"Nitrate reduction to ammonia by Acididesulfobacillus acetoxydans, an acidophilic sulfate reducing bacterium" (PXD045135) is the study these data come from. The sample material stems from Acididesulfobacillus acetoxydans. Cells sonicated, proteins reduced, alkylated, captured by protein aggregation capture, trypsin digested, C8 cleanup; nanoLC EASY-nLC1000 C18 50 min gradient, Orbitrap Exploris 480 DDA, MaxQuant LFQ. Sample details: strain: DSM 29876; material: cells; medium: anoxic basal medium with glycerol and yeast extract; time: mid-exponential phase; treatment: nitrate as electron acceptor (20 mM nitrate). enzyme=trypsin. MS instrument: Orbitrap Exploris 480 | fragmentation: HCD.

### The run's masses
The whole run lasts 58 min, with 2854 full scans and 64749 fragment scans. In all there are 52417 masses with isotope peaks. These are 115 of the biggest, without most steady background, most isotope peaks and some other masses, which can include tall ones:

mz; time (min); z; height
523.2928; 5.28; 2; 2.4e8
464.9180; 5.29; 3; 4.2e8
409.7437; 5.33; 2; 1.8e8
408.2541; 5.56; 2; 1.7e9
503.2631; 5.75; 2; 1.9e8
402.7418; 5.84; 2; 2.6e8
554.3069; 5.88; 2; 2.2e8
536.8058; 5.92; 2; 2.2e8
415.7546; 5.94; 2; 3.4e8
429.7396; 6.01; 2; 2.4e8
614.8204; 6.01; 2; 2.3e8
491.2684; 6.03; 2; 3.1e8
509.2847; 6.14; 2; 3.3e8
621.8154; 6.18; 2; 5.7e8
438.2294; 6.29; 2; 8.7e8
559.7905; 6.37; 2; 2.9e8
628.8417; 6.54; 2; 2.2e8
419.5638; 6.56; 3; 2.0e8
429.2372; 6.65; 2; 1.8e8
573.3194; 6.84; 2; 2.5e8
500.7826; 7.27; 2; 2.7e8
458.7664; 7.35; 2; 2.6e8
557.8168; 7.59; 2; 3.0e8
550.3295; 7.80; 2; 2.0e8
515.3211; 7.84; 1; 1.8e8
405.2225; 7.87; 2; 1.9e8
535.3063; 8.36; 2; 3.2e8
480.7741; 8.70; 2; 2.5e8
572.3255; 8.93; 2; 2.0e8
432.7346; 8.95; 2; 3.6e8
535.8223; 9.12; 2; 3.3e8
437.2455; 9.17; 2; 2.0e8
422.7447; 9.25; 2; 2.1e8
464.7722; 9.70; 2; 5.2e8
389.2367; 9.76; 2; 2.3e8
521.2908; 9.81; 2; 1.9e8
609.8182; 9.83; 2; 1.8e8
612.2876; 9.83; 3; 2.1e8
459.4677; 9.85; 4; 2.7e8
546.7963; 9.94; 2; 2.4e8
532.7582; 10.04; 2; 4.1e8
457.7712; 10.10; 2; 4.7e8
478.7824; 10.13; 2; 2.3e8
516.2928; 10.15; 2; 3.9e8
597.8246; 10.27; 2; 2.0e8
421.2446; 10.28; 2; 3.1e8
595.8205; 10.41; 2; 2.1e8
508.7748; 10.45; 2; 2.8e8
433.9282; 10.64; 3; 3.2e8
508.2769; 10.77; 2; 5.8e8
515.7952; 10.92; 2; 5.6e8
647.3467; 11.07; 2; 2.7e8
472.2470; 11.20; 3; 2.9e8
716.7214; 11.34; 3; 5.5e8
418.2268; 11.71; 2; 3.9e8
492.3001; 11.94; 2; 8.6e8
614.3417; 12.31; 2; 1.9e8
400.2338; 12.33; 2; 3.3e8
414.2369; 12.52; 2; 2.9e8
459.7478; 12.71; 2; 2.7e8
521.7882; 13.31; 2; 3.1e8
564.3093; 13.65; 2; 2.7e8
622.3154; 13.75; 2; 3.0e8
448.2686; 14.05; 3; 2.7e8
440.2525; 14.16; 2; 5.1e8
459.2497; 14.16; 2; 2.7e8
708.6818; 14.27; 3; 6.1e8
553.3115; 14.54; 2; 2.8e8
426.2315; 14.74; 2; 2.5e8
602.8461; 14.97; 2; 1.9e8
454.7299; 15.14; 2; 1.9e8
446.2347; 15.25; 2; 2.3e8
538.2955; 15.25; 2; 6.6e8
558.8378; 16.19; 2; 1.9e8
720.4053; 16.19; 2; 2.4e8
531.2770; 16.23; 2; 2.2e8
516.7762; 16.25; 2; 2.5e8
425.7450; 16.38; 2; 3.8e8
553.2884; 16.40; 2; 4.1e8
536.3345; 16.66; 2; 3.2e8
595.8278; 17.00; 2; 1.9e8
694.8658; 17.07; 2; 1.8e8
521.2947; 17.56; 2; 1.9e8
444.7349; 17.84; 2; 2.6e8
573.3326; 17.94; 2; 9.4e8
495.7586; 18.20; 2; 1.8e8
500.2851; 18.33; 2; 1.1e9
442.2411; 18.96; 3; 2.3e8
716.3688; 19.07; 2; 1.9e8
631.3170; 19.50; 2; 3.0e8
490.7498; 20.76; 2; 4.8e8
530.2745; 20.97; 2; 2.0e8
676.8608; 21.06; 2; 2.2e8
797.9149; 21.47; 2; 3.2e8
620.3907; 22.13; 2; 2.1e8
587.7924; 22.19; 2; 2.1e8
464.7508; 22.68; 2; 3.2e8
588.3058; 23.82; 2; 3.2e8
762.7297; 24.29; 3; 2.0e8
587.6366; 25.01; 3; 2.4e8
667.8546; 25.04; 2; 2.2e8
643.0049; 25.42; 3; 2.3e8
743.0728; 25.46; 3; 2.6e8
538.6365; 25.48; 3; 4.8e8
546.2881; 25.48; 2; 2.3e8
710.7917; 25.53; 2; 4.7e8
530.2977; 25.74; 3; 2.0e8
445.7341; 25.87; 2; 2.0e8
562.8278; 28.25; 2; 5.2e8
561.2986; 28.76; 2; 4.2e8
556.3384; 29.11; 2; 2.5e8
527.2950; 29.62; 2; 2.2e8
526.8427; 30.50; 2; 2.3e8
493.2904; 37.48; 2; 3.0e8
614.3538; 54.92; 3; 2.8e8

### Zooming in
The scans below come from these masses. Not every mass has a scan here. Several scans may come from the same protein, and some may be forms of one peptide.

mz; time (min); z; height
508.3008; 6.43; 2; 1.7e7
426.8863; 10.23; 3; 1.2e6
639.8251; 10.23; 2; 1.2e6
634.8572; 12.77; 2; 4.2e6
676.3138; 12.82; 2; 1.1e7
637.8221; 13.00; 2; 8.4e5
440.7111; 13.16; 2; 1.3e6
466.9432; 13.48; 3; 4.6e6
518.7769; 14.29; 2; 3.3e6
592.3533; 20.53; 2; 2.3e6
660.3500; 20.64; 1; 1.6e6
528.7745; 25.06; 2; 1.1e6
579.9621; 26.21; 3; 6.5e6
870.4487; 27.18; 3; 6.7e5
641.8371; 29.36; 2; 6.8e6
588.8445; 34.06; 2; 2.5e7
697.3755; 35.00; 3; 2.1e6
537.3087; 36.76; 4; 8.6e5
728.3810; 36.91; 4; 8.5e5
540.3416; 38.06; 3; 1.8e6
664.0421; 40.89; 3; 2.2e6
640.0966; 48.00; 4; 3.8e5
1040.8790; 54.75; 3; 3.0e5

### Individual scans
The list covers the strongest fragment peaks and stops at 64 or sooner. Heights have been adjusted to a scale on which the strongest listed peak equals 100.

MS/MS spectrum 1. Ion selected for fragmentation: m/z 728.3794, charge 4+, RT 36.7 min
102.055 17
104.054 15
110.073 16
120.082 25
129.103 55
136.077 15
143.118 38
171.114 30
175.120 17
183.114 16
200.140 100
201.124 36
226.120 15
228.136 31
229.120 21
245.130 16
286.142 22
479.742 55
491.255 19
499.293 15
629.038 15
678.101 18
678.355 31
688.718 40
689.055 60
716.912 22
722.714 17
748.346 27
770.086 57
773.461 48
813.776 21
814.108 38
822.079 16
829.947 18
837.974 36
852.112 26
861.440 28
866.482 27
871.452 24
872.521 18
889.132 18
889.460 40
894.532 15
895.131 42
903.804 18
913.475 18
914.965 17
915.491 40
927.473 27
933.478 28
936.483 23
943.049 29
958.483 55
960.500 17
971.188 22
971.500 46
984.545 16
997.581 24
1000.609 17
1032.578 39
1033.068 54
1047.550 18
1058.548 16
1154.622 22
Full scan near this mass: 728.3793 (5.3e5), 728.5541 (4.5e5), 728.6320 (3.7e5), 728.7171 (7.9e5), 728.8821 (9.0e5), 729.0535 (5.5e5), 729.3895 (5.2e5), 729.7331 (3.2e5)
Fragment annotation: y1 = 175.120, y6 = 773.461, y7 = 872.521, y8 = 1000.609, y18(2+) = 1032.578, y18(3+) = 688.718, y20(2+) = 1154.622, y20(3+) = 770.086, y21(3+) = 813.776, y22(3+) = 852.112, y23(3+) = 895.131, b2 = 228.136, a2 = 200.140, E immonium = 102.055, M immonium = 104.054, H immonium = 110.073, F immonium = 120.082, y18(3+) M+1 = 689.055, y21(3+) M+1 = 814.108
Peptide: NLEDMPFPHVMSAELAQKVEEKLVR (90%)
From: Protein-arginine kinase (mcsB, A0A8S0WEE4)

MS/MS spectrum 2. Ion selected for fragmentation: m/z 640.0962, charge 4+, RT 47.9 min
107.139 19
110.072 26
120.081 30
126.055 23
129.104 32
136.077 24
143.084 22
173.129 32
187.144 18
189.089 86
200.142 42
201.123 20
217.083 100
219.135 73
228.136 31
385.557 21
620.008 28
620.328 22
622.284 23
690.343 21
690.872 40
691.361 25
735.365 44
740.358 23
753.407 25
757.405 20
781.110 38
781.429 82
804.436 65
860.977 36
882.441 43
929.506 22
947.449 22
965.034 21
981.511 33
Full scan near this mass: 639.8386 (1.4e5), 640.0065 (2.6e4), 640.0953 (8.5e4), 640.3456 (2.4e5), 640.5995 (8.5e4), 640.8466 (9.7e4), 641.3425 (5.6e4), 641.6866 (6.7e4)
Fragment annotation: y6 = 753.407, y7 = 882.441, y8 = 981.511, y12(2+) = 690.872, y15(2+) = 804.436, y16(2+) = 860.977, y17(2+) = 929.506, y17(3+) = 620.008, y18(2+) = 965.034, y22(3+) = 781.110, b2 = 217.083, a2 = 189.089, internal-VT-CO = 173.129, internal-VT = 201.123, internal-GAV = 228.136, H immonium = 110.072
Peptide: SEADILAHLGAVTGQIVEHELQAR (90%)
From: Protein-arginine kinase (mcsB, A0A8S0WEE4)

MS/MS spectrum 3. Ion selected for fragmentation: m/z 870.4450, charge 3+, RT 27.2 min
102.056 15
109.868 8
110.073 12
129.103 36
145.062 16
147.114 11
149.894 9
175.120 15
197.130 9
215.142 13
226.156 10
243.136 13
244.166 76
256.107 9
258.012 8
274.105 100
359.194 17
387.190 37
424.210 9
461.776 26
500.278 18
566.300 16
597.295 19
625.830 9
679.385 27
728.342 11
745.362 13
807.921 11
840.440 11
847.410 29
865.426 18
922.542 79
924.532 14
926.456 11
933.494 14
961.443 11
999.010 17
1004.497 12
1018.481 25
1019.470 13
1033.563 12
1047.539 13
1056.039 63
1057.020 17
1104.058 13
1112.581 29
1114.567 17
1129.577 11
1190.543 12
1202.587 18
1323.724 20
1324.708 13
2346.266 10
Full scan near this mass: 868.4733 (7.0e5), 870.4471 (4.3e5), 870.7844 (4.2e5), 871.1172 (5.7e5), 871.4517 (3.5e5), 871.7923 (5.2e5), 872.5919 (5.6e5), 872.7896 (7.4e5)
Fragment annotation: y1 = 147.114, y2 = 244.166, y9 = 922.542, y9(2+) = 461.776, b2 = 145.062, b3 = 274.105, b4 = 387.190, b5 = 500.278, b7 = 745.362, y1-H2O = 129.103, y2-H2O = 226.156, b6-NH3 = 597.295, a4 = 359.194, internal-PGPSVQ = 566.300, E immonium = 102.056
Peptide: SGEILNMNNWKGTNQPGPSVQIPK (90%)
From: Propeptide PepSY amd peptidase M4 (DEACI_1129, A0A8S0XAY7)

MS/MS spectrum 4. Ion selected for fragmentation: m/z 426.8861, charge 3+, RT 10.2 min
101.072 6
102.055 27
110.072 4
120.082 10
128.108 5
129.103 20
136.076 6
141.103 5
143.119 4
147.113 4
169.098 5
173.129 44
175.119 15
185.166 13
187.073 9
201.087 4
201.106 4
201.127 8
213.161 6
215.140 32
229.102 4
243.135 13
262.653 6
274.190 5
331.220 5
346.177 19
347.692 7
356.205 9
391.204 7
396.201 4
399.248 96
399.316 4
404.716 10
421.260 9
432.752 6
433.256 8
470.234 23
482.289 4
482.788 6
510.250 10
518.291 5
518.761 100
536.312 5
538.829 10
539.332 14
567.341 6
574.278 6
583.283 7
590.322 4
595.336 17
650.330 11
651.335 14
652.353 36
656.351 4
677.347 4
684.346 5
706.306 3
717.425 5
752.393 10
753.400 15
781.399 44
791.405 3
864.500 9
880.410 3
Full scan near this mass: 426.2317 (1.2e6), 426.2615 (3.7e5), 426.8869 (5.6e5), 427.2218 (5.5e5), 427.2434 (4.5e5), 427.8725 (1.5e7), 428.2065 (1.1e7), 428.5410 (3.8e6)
Fragment annotation: y1 = 175.119, y2 = 331.220, y5(2+) = 347.692, y6(2+) = 404.716, y7(2+) = 470.234, y8(2+) = 518.761, y8(3+) = 346.177, y9(2+) = 583.283, b2 = 243.135, y5-NH3 = 677.347, y6-NH3(2+) = 396.201, y8-NH3(2+) = 510.250, y9-H2O(2+) = 574.278, a2 = 215.140, internal-PMNPHE = 706.306, E immonium = 102.055, H immonium = 110.072
Peptide: LEPMNPHERR (99%)
From: RNA-binding protein KhpB (khpB, A0A8S0W1S5)

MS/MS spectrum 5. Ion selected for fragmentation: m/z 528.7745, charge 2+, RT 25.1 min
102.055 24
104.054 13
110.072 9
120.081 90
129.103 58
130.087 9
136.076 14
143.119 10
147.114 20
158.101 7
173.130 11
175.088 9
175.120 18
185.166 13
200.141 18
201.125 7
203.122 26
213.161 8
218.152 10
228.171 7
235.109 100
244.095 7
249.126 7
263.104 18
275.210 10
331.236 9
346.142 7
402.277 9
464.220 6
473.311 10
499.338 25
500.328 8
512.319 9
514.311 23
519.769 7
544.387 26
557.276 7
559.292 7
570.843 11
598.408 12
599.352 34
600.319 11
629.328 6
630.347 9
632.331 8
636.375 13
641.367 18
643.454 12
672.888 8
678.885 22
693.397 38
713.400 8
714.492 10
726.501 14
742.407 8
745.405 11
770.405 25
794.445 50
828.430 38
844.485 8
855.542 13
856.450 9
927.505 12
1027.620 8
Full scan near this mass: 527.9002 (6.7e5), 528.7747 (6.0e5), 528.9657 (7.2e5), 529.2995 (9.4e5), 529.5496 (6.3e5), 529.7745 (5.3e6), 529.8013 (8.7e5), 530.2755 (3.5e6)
Fragment annotation: y1 = 147.114, y2 = 218.152, y3 = 331.236, y4 = 402.277, y5 = 473.311, y6 = 636.375, y7 = 693.397, y8 = 794.445, b2 = 263.104, y1-H2O = 129.103, y1-NH3 = 130.087, y2-H2O = 200.141, y2-NH3 = 201.125, b3-H2O = 346.142, a2 = 235.109, prec-H2O(2+) = 519.769, F immonium = 120.081, Y immonium = 136.076
Peptide: DFTGYAALAK (99%)
From: Propeptide PepSY amd peptidase M4 (DEACI_1129, A0A8S0XAY7)
Apparently also in the isolation window: LRLEEEFGGEVEKVPVKR, charge 4, m/z 529.29; its peaks: y1 = 175.120, y4 = 499.338, b4 = 512.319, y5 = 598.408, b5 = 641.367, y6 = 726.501, b6 = 770.405, y7 = 855.542

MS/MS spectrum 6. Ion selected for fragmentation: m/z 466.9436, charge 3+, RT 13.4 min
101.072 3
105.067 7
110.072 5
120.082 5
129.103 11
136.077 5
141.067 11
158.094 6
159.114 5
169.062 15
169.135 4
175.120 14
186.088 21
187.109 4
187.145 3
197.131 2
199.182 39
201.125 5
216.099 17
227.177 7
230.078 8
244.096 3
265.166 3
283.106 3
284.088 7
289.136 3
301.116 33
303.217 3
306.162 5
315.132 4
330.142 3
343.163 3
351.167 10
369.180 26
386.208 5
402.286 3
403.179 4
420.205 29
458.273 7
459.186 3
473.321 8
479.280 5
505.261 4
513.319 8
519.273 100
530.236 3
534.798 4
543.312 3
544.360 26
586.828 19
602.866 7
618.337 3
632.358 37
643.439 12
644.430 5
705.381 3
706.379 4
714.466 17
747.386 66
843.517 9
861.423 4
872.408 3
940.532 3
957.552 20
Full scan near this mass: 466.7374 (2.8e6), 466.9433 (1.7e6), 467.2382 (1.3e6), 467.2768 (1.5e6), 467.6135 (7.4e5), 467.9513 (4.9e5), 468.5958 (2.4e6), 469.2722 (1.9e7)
Fragment annotation: y1 = 175.120, y2 = 303.217, y3 = 402.286, y4 = 473.321, y5 = 544.360, y7 = 714.466, y8 = 843.517, y9 = 957.552, y9(2+) = 479.280, y10(2+) = 543.312, y11(2+) = 586.828, b2 = 227.177, y1-NH3 = 158.094, y9-NH3 = 940.532, y10-NH3(2+) = 534.798, a2 = 199.182, internal-NEA = 315.132, internal-SQN = 330.142, internal-SQNE = 459.186, Q immonium = 101.072
Peptide: LISQNEAVAAVKR (99%)
From: Propeptide PepSY amd peptidase M4 (DEACI_1129, A0A8S0XAY7)
Apparently also in the isolation window: ANDIVNMR, charge 2, m/z 466.74; its peaks: b2 = 186.088, b3 = 301.116, y2 = 306.162, y3 = 420.205, y4 = 519.273, y5 = 632.358, y6 = 747.386

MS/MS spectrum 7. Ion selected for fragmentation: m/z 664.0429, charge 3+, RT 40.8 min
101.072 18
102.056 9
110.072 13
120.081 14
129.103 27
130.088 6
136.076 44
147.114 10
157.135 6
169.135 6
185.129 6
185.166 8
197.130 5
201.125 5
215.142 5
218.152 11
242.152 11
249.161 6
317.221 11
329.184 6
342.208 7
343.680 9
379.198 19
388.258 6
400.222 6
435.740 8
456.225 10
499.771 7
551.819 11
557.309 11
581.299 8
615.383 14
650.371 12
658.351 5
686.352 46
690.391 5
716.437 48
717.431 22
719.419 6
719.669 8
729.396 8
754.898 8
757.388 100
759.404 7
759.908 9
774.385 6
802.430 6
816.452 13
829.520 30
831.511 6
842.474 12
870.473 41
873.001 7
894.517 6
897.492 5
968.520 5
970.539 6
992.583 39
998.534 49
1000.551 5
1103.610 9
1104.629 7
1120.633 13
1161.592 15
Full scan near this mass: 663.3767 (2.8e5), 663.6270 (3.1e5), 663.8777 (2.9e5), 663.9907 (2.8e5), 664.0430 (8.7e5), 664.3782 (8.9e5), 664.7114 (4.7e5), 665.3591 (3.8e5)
Fragment annotation: y1 = 147.114, y2 = 218.152, y3 = 317.221, y4 = 388.258, y6 = 615.383, y7 = 716.437, y8 = 829.520, y9 = 992.583, b5 = 557.309, b6 = 686.352, b6(2+) = 343.680, b7 = 757.388, b7(2+) = 379.198, b8 = 870.473, b8(2+) = 435.740, b9 = 998.534, b9(2+) = 499.771, b10 = 1161.592, b10(2+) = 581.299, y1-H2O = 129.103, y1-NH3 = 130.088, y2-NH3 = 201.125, y10-NH3 = 1103.610, y10-H2O(2+) = 551.819, a7 = 729.396, a8 = 842.474, a9 = 970.539, internal-AL-CO = 157.135, internal-AL = 185.129, internal-TL-H2O = 197.130, internal-TL = 215.142, internal-LQ = 242.152, internal-LTN = 329.184, internal-TNLA = 400.222, Q immonium = 101.072, E immonium = 102.056, Y immonium = 136.076
Peptide: RGETLEALQYLTNLAVAK (99%)
From: RNA-binding protein KhpB (khpB, A0A8S0W1S5)

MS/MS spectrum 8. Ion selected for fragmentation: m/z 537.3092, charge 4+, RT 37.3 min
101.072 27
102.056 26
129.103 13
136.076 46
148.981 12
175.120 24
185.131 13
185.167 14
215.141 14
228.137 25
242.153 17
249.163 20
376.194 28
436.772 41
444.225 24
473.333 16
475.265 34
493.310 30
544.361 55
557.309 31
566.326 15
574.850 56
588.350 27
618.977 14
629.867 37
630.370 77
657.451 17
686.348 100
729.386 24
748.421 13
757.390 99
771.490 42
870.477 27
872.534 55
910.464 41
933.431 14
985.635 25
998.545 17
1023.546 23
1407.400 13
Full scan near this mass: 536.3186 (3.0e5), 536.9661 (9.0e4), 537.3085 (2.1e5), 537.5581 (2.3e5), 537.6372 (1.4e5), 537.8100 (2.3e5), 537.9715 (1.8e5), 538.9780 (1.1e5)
Compared with scan 7, this peptide measures about 156.10 Da heavier. Shared peaks include scan 7's b5, b6, b7, b8 and b9. Shifted by that mass: that scan's y3 to 473.333 (y4 here), y4 to 544.361 (y5 here), y6 to 771.490 (y7 here), y7 to 872.534 (y8 here), y8 to 985.635 (y9 here).
Fragment annotation: y1 = 175.120, y4 = 473.333, y5 = 544.361, y6 = 657.451, y7 = 771.490, y8 = 872.534, y8(2+) = 436.772, y9 = 985.635, y9(2+) = 493.310, y10(2+) = 574.850, b4 = 444.225, b5 = 557.309, b6 = 686.348, b7 = 757.390, b8 = 870.477, b9 = 998.545, y10-NH3(2+) = 566.326, y11-H2O(2+) = 629.867, y11-NH3(2+) = 630.370, internal-AL = 185.131, internal-TL = 215.141, internal-NL = 228.137, internal-LQ = 242.153, Q immonium = 101.072, E immonium = 102.056, Y immonium = 136.076
Peptide: RGETLEALQYLTNLAVAKR (99%)
From: RNA-binding protein KhpB (khpB, A0A8S0W1S5)

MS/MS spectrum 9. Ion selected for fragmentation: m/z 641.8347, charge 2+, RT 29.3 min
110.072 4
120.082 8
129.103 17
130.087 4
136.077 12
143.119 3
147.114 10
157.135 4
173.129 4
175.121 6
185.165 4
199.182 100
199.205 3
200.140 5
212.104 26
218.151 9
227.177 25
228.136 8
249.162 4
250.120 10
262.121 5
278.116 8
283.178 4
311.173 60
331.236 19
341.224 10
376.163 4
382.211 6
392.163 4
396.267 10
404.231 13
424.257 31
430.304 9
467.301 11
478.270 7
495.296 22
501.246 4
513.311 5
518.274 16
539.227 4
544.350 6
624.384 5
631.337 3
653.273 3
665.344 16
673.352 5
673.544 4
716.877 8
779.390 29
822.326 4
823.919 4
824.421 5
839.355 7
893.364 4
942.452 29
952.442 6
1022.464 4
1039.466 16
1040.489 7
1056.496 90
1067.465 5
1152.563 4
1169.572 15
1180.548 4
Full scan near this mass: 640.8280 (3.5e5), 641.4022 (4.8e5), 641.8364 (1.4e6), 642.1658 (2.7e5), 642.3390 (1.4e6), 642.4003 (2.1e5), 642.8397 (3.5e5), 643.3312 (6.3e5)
Fragment annotation: y1 = 147.114, y2 = 218.151, y3 = 404.231, y4 = 518.274, y5 = 665.344, y6 = 779.390, y7 = 942.452, y8 = 1056.496, y9 = 1169.572, b2 = 227.177, b3 = 341.224, y1-H2O = 129.103, y1-NH3 = 130.087, y2-H2O = 200.140, y4-NH3 = 501.246, y8-NH3 = 1039.466, y9-NH3 = 1152.563, a2 = 199.182, internal-IN = 228.136, internal-NY-CO = 250.120, internal-NF = 262.121, internal-NY = 278.116, internal-NFN = 376.163, internal-NYNF = 539.227, F immonium = 120.082, Y immonium = 136.077
Peptide: IINYNFNWAK (99%)
From: Propeptide PepSY amd peptidase M4 (DEACI_1129, A0A8S0XAY7)

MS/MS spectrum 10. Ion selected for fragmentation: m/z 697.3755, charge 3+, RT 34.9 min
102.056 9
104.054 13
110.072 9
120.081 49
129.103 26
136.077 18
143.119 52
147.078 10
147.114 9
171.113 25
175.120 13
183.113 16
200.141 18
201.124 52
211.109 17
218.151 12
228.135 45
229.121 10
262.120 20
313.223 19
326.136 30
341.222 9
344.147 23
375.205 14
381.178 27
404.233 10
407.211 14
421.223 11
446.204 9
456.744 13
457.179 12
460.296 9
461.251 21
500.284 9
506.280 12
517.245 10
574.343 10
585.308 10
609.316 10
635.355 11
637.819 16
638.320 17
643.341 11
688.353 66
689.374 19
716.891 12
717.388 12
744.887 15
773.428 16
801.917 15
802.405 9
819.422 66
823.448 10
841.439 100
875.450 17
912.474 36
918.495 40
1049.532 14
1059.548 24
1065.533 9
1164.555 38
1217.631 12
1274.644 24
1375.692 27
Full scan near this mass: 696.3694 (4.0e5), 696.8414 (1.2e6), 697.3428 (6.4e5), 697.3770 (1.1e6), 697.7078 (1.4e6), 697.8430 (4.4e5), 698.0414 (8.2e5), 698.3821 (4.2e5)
Fragment annotation: y1 = 175.120, y3 = 407.211, y4 = 506.280, y5 = 643.341, y7 = 841.439, y7(2+) = 421.223, y8 = 912.474, y8(2+) = 456.744, y9 = 1059.548, y11 = 1217.631, y11(2+) = 609.316, y12 = 1274.644, y12(2+) = 637.819, y13 = 1375.692, y13(2+) = 688.353, y14(2+) = 744.887, y15(2+) = 801.917, y16(2+) = 875.450, b2 = 171.113, b3 = 228.135, b4 = 341.222, y7-H2O = 823.448, b6-NH3 = 585.308, a2 = 143.119, a3 = 200.141, internal-FN = 262.120, internal-LFN = 375.205, M immonium = 104.054, H immonium = 110.072, F immonium = 120.081, y12(2+) M+1 = 638.320
Peptide: GIGLFNITGGTFAPTHVMTR (90%)
From: Propeptide PepSY amd peptidase M4 (DEACI_1129, A0A8S0XAY7)
Apparently also in the isolation window: EVDMVMNLGWAK, charge 2, m/z 696.84; its peaks: y1 = 147.114, y2 = 218.151, b2 = 229.121, b3 = 344.147, y3 = 404.233, y5 = 574.343, y7 = 819.422, y8 = 918.495, y9 = 1049.532

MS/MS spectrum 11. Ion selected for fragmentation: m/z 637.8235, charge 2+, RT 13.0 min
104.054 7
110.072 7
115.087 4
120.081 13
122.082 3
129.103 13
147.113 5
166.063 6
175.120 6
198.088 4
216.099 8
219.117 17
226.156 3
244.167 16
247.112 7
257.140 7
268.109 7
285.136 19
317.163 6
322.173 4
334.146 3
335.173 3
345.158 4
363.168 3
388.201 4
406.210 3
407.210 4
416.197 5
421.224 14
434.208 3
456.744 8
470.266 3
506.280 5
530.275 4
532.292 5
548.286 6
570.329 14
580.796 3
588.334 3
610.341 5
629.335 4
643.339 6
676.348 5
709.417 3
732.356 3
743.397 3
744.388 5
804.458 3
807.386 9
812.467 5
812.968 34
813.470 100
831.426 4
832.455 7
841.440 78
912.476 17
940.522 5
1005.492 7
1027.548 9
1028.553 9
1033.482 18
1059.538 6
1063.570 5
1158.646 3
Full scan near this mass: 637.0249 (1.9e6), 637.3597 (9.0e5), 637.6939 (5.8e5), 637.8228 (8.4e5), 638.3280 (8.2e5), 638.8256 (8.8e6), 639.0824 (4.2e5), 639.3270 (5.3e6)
Relative to scan 10, the neutral mass is about 815.47 Da lighter. Shared peaks include that scan's y3, y4, y5, y7, y7(2+), y8, y8(2+) and y9.
Fragment annotation: y1 = 175.120, y3 = 407.210, y4 = 506.280, y5 = 643.339, y6 = 744.388, y7 = 841.440, y7(2+) = 421.224, y8 = 912.476, y8(2+) = 456.744, y9 = 1059.538, y9(2+) = 530.275, y10(2+) = 580.796, b3 = 216.099, b4 = 363.168, b5 = 434.208, b3-H2O = 198.088, b4-H2O = 345.158, b5-H2O = 416.197, a4 = 335.173, a5 = 406.210, M immonium = 104.054, H immonium = 110.072, F immonium = 120.081
Peptide: GGTFAPTHVMTR (99%)
From: Propeptide PepSY amd peptidase M4 (DEACI_1129, A0A8S0XAY7)

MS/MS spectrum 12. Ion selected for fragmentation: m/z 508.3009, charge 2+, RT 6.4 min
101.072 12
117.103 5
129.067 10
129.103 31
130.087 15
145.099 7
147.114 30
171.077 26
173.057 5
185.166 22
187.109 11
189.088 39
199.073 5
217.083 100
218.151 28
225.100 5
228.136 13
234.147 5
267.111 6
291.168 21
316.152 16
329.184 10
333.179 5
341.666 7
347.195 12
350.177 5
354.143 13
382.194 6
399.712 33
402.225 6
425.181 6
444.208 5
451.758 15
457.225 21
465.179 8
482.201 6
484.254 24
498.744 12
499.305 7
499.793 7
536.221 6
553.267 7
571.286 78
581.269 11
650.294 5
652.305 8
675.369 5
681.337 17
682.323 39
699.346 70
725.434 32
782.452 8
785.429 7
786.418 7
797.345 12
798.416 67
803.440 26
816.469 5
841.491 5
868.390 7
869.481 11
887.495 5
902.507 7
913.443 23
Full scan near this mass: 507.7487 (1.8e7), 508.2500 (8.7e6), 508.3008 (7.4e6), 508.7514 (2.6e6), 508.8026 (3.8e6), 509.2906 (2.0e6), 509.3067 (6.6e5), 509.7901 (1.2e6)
Fragment annotation: y1 = 147.114, y2 = 234.147, y3 = 291.168, y7 = 803.440, y7(2+) = 402.225, y8 = 902.507, y8(2+) = 451.758, b6 = 725.434, b7 = 782.452, b8 = 869.481, y1-H2O = 129.103, y1-NH3 = 130.087, y6-H2O(2+) = 329.184, y7-H2O = 785.429, y7-NH3 = 786.418, a2 = 185.166, a8 = 841.491, prec-NH3(2+) = 499.793, Q immonium = 101.072
Peptide: LVQRLDGSK (99%)
From: Propeptide PepSY amd peptidase M4 (DEACI_1129, A0A8S0XAY7)

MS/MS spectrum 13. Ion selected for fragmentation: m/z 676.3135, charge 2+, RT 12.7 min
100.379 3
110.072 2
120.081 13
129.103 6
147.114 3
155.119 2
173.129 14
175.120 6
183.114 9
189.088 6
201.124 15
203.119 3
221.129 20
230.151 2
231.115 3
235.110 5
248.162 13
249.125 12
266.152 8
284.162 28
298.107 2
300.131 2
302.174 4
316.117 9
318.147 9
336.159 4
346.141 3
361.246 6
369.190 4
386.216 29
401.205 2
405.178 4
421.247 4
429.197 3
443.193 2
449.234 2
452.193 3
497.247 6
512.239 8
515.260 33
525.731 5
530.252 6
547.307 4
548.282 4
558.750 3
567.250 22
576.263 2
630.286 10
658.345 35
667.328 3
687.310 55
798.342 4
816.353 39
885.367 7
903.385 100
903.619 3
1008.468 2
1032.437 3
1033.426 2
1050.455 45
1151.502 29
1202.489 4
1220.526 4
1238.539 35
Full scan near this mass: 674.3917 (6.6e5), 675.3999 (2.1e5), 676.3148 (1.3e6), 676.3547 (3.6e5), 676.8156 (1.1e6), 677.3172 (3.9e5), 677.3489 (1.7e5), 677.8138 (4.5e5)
Fragment annotation: y1 = 175.120, y3 = 386.216, y4 = 515.260, y5 = 630.286, y6 = 687.310, y7 = 816.353, y8 = 903.385, y8(2+) = 452.193, y9 = 1050.455, y9(2+) = 525.731, y10 = 1151.502, y11 = 1238.539, b2 = 201.124, b3 = 302.174, y3-NH3 = 369.190, y4-H2O = 497.247, y7-H2O = 798.342, y8-H2O = 885.367, y8-H2O(2+) = 443.193, y9-H2O = 1032.437, y9-NH3 = 1033.426, y10-H2O(2+) = 567.250, y11-H2O = 1220.526, b2-H2O = 183.114, b3-H2O = 284.162, a2 = 173.129, internal-ST = 189.088, internal-TF-CO = 221.129, internal-TF-H2O = 231.115, internal-FS = 235.110, internal-TF = 249.125, internal-STF-H2O = 318.147, internal-STF = 336.159, F immonium = 120.081
Peptide: ISTFSEGDEPNR (99%)
From: RNA-binding protein KhpB (khpB, A0A8S0W1S5)

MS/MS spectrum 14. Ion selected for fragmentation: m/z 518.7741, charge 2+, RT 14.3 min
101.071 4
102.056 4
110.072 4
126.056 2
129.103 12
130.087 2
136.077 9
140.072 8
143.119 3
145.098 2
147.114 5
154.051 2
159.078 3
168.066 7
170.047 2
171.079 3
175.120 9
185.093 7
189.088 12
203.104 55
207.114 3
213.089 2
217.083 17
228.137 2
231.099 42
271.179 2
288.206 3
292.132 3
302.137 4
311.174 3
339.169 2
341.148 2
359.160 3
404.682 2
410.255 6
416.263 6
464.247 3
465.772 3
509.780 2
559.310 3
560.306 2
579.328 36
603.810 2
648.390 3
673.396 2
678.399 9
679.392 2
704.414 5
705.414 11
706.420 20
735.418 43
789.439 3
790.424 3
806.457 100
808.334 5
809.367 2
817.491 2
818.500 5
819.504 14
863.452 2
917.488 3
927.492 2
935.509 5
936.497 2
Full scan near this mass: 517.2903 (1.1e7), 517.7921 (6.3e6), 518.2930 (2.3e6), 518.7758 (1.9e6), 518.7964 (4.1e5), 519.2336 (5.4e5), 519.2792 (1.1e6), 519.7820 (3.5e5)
Fragment annotation: y1 = 175.120, y2 = 288.206, y3 = 416.263, y4 = 579.328, y5 = 678.399, y6 = 735.418, y7 = 806.457, y8 = 935.509, b2 = 231.099, b3 = 302.137, b4 = 359.160, y2-NH3 = 271.179, y7-NH3 = 789.439, y8-H2O = 917.488, b2-H2O = 213.089, b4-H2O = 341.148, a2 = 203.104, prec-H2O(2+) = 509.780, internal-AGV = 228.137, internal-YQ = 292.132, Q immonium = 101.071, E immonium = 102.056, Y immonium = 136.077
Peptide: TEAGVYQIR (90%)
From: GIY-YIG nuclease superfamily (DEACI_1956, A0A8S0WGY0)

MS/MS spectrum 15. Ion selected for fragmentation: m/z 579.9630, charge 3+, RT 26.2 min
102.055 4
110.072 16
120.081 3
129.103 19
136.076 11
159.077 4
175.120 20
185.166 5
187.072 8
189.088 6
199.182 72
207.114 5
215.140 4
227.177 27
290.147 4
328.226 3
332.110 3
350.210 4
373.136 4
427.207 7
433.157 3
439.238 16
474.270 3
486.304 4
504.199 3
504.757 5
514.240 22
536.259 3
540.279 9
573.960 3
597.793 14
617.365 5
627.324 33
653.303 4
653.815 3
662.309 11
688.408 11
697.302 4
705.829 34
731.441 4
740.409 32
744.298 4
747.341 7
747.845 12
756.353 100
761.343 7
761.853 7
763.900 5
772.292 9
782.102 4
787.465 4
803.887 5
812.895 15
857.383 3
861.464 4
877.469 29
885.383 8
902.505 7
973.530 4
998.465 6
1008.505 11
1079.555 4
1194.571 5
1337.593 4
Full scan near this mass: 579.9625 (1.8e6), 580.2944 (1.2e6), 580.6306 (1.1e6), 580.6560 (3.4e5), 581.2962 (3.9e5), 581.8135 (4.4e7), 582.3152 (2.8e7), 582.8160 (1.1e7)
Fragment annotation: y1 = 175.120, y2 = 290.147, y3 = 427.207, y4 = 514.240, y5 = 627.324, y6 = 740.409, y7 = 877.469, y7(2+) = 439.238, y8 = 1008.505, y8(2+) = 504.757, y9 = 1079.555, y9(2+) = 540.279, y10 = 1194.571, y10(2+) = 597.793, y11(2+) = 662.309, y12(2+) = 705.829, y13(2+) = 756.353, y14(2+) = 812.895, b2 = 227.177, b3 = 328.226, b9 = 998.465, y11-H2O(2+) = 653.303, y13-H2O(2+) = 747.341, y13-NH3(2+) = 747.845, y14-H2O(2+) = 803.887, a2 = 199.182, prec-H2O(3+) = 573.960, internal-DA-CO = 159.077, internal-DA = 187.072, internal-TS = 189.088, internal-LT = 215.140, internal-SED = 332.110, internal-TSED = 433.157, E immonium = 102.055, H immonium = 110.072
Peptide: LLTSEDAMHLLSHDR (99%)
From: Protein-arginine kinase (mcsB, A0A8S0WEE4)

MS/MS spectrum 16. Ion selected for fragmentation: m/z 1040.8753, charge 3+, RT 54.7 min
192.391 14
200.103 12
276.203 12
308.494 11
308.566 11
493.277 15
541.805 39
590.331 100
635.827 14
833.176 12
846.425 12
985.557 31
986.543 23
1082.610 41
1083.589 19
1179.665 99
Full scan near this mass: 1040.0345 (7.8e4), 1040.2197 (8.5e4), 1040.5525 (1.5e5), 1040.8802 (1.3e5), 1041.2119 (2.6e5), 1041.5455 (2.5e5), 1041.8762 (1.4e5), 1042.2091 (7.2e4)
Fragment annotation: y10 = 985.557, y10(2+) = 493.277, y11 = 1082.610, y11(2+) = 541.805, y12 = 1179.665, y12(2+) = 590.331, b2 = 200.103, b8 = 846.425
Peptide: AQASFLNNPMLTLEYFTPPPFGPLAAGQK (60%)
From: Propeptide PepSY amd peptidase M4 (DEACI_1129, A0A8S0XAY7), if the peptide is right

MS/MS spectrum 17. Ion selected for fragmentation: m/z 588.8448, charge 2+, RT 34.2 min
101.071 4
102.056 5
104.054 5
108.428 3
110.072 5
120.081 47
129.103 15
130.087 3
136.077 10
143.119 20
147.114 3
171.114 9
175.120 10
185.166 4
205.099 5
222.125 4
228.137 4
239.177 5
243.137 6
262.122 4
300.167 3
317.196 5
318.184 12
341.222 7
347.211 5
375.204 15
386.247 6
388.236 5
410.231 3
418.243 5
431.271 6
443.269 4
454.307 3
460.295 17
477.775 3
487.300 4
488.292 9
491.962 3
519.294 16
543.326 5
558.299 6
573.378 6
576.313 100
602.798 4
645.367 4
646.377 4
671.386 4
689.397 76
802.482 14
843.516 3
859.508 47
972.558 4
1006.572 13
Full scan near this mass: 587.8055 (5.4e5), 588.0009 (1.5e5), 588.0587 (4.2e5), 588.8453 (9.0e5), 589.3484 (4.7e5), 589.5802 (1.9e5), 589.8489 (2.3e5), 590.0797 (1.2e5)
Fragment annotation: y1 = 175.120, y3 = 317.196, y4 = 418.243, y5 = 519.294, y6 = 576.313, y7 = 689.397, y8 = 802.482, y9 = 859.508, y10 = 1006.572, b2 = 171.114, b3 = 318.184, b4 = 375.204, b5 = 488.292, y6-H2O = 558.299, y7-H2O = 671.386, b3-H2O = 300.167, a2 = 143.119, a4 = 347.211, a5 = 460.295, internal-FG = 205.099, internal-GLLG = 341.222, internal-LFGL = 431.271, F immonium = 120.081
Peptide: GLFGLLGTTAAR (99%)
From: RNA-binding protein KhpB (khpB, A0A8S0W1S5)

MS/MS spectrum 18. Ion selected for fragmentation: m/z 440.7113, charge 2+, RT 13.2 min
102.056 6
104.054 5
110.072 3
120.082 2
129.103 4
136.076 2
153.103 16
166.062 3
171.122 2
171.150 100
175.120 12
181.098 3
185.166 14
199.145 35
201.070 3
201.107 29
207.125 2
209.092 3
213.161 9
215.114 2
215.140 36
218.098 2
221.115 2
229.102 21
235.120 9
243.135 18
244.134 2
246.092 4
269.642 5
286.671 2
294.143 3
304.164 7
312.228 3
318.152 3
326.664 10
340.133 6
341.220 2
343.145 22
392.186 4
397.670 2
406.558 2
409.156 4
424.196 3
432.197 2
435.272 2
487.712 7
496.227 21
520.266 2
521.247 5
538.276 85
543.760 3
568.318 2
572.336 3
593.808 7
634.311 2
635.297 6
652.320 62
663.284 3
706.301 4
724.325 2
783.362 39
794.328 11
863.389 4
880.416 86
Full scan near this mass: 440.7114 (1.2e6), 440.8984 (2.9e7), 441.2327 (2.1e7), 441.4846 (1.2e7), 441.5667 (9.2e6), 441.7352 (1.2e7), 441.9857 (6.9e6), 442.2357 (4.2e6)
Fragment annotation: y1 = 175.120, y2 = 304.164, y4 = 538.276, y4(2+) = 269.642, y5 = 652.320, y5(2+) = 326.664, y6 = 783.362, y6(2+) = 392.186, b2 = 229.102, b3 = 343.145, b6 = 706.301, y3-NH3 = 424.196, y4-H2O = 520.266, y4-NH3 = 521.247, y5-H2O = 634.311, y5-NH3 = 635.297, y5-NH3(2+) = 318.152, a2 = 201.107, prec-NH3(2+) = 432.197, prec = 880.416, internal-PH-CO = 207.125, internal-MN-CO = 218.098, internal-PH = 235.120, internal-MN = 246.092, E immonium = 102.056, M immonium = 104.054, H immonium = 110.072
Peptide: PMNPHER (98%)
From: RNA-binding protein KhpB (khpB, A0A8S0W1S5)

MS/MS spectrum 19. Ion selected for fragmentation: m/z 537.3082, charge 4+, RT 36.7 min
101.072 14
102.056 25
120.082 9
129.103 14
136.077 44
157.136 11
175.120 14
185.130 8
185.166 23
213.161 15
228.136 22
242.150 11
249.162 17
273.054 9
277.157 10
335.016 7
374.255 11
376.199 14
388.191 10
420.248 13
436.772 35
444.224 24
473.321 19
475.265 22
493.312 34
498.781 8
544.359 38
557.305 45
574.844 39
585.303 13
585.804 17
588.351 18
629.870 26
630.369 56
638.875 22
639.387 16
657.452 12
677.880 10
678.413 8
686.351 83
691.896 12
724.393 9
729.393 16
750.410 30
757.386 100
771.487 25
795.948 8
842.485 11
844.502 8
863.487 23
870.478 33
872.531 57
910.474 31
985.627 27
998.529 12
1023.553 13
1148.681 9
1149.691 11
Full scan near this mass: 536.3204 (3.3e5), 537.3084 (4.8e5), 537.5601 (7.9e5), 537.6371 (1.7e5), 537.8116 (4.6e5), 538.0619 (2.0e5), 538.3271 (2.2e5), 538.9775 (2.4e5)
The same precursor as scan 8. The peaks in common include that scan's y4, y5, y7, y8, y8(2+), y9, y9(2+) and y10(2+).
Fragment annotation: y1 = 175.120, y3 = 374.255, y4 = 473.321, y5 = 544.359, y7 = 771.487, y8 = 872.531, y8(2+) = 436.772, y9 = 985.627, y9(2+) = 493.312, y10 = 1148.681, y10(2+) = 574.844, y11(2+) = 638.875, b4 = 444.224, b5 = 557.305, b6 = 686.351, b7 = 757.386, b8 = 870.478, b9 = 998.529, y11-H2O(2+) = 629.870, y11-NH3(2+) = 630.369, a7 = 729.393, internal-AL-CO = 157.136, internal-AL = 185.130, internal-NL = 228.136, internal-LQ = 242.150, internal-YL-CO = 249.162, internal-YL = 277.157, Q immonium = 101.072, E immonium = 102.056, Y immonium = 136.077, y10 M+1 = 1149.691
Peptide: RGETLEALQYLTNLAVAKR (99%)
From: RNA-binding protein KhpB (khpB, A0A8S0W1S5)

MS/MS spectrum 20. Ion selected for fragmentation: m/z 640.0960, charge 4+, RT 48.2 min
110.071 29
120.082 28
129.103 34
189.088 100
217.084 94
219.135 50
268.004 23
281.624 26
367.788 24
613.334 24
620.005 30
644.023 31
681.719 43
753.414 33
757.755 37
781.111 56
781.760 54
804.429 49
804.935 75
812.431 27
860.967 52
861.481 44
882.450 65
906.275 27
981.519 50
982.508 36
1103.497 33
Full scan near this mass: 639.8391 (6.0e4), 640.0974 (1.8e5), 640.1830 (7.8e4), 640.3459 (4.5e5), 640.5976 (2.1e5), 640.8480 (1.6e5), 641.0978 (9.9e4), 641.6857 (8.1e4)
The same precursor as scan 2 and at about the same time. Recurring here: scan 2's b2, y6, y7, y8, y15(2+), y16(2+), y17(3+) and y22(3+).
Fragment annotation: y6 = 753.414, y7 = 882.450, y8 = 981.519, y15(2+) = 804.429, y16(2+) = 860.967, y17(3+) = 620.005, y22(3+) = 781.111, b2 = 217.084, a2 = 189.088, H immonium = 110.071, y15(2+) M+1 = 804.935
Peptide: SEADILAHLGAVTGQIVEHELQAR (90%)
From: Protein-arginine kinase (mcsB, A0A8S0WEE4)

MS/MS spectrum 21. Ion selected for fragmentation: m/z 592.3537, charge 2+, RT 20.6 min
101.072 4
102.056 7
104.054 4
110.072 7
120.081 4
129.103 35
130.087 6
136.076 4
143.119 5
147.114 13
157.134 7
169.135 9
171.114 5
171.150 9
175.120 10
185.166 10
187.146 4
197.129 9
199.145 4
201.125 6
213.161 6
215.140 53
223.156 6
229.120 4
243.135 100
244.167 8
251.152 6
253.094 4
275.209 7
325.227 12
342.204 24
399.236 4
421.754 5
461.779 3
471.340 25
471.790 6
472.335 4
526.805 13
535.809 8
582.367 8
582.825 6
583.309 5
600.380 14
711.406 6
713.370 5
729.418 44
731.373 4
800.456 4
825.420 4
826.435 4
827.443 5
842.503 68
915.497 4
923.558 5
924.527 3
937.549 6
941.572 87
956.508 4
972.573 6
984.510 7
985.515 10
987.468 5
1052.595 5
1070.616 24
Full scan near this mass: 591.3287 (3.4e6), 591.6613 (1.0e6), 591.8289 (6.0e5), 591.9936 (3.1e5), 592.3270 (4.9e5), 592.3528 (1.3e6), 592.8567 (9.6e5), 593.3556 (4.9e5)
Fragment annotation: y1 = 147.114, y2 = 275.209, y5 = 600.380, y6 = 729.418, y7 = 842.503, y7(2+) = 421.754, y8 = 941.572, y9 = 1070.616, y9(2+) = 535.809, b2 = 243.135, b3 = 342.204, b6 = 713.370, y1-H2O = 129.103, y1-NH3 = 130.087, y5-H2O = 582.367, y6-H2O = 711.406, y8-H2O = 923.558, y9-H2O = 1052.595, y9-H2O(2+) = 526.805, a2 = 215.140, internal-PV-CO = 169.135, internal-VL-CO = 185.166, internal-PV = 197.129, internal-EV-CO = 201.125, internal-VL = 213.161, internal-EV = 229.120, internal-PVK = 325.227, E immonium = 102.056
Peptide: IEVLEEPVKK (99%)
From: RNA-binding protein KhpB (khpB, A0A8S0W1S5)

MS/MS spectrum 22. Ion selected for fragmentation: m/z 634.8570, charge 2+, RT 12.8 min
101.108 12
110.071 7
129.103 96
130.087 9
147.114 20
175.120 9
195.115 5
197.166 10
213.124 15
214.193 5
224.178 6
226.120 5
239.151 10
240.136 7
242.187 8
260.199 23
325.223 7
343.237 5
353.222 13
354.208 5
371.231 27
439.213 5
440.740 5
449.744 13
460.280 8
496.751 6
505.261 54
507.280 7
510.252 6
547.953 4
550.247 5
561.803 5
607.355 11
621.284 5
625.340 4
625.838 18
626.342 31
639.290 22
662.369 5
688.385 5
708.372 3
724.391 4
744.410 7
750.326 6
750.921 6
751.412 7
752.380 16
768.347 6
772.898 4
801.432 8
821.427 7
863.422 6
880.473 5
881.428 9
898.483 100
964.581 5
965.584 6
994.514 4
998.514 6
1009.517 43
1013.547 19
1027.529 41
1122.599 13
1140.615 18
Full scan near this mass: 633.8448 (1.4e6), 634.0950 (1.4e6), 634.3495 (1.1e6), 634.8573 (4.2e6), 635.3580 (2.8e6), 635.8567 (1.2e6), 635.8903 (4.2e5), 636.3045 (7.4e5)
Fragment annotation: y1 = 147.114, y2 = 260.199, y4 = 460.280, y5 = 607.355, y6 = 744.410, y7 = 801.432, y8 = 898.483, y8(2+) = 449.744, y9 = 1027.529, y10 = 1140.615, b2 = 242.187, b3 = 371.231, b6 = 662.369, b8 = 880.473, b8(2+) = 440.740, b9 = 1009.517, b9(2+) = 505.261, b10 = 1122.599, b10(2+) = 561.803, y1-H2O = 129.103, y1-NH3 = 130.087, b2-H2O = 224.178, b3-H2O = 353.222, b3-NH3 = 354.208, b9-NH3(2+) = 496.751, a1 = 101.108, a2 = 214.193, a3 = 343.237, prec-NH3(2+) = 626.342, internal-PGHF = 439.213, internal-PGHFA = 510.252, internal-PGHFAE = 639.290, H immonium = 110.071
Peptide: KIEPGHFAEIK (99%)
From: Propeptide PepSY amd peptidase M4 (DEACI_1129, A0A8S0XAY7)

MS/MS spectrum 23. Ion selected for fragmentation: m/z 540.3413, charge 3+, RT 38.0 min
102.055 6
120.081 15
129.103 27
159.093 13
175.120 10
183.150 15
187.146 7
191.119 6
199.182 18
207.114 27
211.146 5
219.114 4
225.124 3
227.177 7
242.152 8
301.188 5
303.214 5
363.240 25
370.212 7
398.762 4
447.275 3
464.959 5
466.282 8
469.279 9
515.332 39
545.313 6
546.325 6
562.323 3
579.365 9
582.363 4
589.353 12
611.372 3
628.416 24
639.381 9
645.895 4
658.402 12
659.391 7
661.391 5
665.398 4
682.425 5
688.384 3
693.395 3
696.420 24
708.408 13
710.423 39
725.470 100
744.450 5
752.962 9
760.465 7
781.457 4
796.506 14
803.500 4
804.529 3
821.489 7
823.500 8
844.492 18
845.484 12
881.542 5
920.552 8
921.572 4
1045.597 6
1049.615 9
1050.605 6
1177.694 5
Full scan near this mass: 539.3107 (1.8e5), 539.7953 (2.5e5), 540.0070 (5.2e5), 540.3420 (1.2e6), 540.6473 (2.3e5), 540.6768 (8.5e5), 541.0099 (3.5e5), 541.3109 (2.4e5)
Fragment annotation: y1 = 175.120, y5 = 515.332, y6 = 628.416, y7 = 725.470, y7(2+) = 363.240, y8 = 796.506, y8(2+) = 398.762, b2 = 242.152, b3 = 370.212, b4 = 469.279, b5 = 582.363, b6 = 639.381, b7 = 710.423, b8 = 823.500, b2-NH3 = 225.124, b7-NH3 = 693.395, a7 = 682.425, internal-PL-CO = 183.150, internal-PL = 211.146
Peptide: IQQVLGALAPLGLAVR (99%)
From: Protein-arginine kinase (mcsB, A0A8S0WEE4)
Apparently also in the isolation window: ILTLKEVIELYKR, charge 3, m/z 540.01; its peaks: b2 = 227.177, y2 = 303.214, y3 = 466.282, y4 = 579.365, y5 = 708.408, y6 = 821.489, y9 = 1177.694

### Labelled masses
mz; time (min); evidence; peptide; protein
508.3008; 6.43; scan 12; LVQRLDGSK; Propeptide PepSY amd peptidase M4 (A0A8S0XAY7)
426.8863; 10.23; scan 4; LEPMNPHERR; khpB
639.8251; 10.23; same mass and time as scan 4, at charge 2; LEPMNPHERR; khpB
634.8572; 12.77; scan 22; KIEPGHFAEIK; Propeptide PepSY amd peptidase M4 (A0A8S0XAY7)
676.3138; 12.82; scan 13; ISTFSEGDEPNR; khpB
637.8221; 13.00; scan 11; GGTFAPTHVMTR; Propeptide PepSY amd peptidase M4 (A0A8S0XAY7)
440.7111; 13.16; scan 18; PMNPHER; khpB
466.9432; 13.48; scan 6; LISQNEAVAAVKR; Propeptide PepSY amd peptidase M4 (A0A8S0XAY7)
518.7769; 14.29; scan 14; TEAGVYQIR; GIY-YIG nuclease superfamily (A0A8S0WGY0)
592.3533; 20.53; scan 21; IEVLEEPVKK; khpB
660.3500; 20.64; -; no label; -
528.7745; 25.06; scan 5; DFTGYAALAK; Propeptide PepSY amd peptidase M4 (A0A8S0XAY7)
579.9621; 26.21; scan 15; LLTSEDAMHLLSHDR; mcsB
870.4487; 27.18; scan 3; SGEILNMNNWKGTNQPGPSVQIPK; Propeptide PepSY amd peptidase M4 (A0A8S0XAY7)
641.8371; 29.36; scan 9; IINYNFNWAK; Propeptide PepSY amd peptidase M4 (A0A8S0XAY7)
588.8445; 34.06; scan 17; GLFGLLGTTAAR; khpB
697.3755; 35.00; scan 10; GIGLFNITGGTFAPTHVMTR; Propeptide PepSY amd peptidase M4 (A0A8S0XAY7)
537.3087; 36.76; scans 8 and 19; RGETLEALQYLTNLAVAKR; khpB
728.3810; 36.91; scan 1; NLEDMPFPHVMSAELAQKVEEKLVR; mcsB
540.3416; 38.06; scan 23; IQQVLGALAPLGLAVR; mcsB
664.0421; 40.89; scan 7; RGETLEALQYLTNLAVAK; khpB
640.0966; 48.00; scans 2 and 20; SEADILAHLGAVTGQIVEHELQAR; mcsB
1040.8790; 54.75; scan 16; AQASFLNNPMLTLEYFTPPPFGPLAAGQK (uncertain); Propeptide PepSY amd peptidase M4 (A0A8S0XAY7), if the peptide is right

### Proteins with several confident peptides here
- Scans 1, 2, 15, 20 and 23: 4 peptides of Protein-arginine kinase (mcsB, A0A8S0WEE4). These scans cover residues 55-79, 212-227, 252-275 and 302-316 of its 374 residues.
- Scans 3, 5, 6, 9, 10, 11, 12 and 22: 8 peptides of Propeptide PepSY amd peptidase M4 (DEACI_1129, A0A8S0XAY7). These scans cover residues 121-144, 157-165, 342-354, 442-452, 501-510 and 715-744 of its 762 residues. Scan 16 may belong here too.
- Scans 4, 7, 8, 13, 17, 18, 19 and 21: 7 peptides of RNA-binding protein KhpB (khpB, A0A8S0W1S5). These scans cover residues 31-52, 107-125, 167-176 and 188-199 of its 211 residues.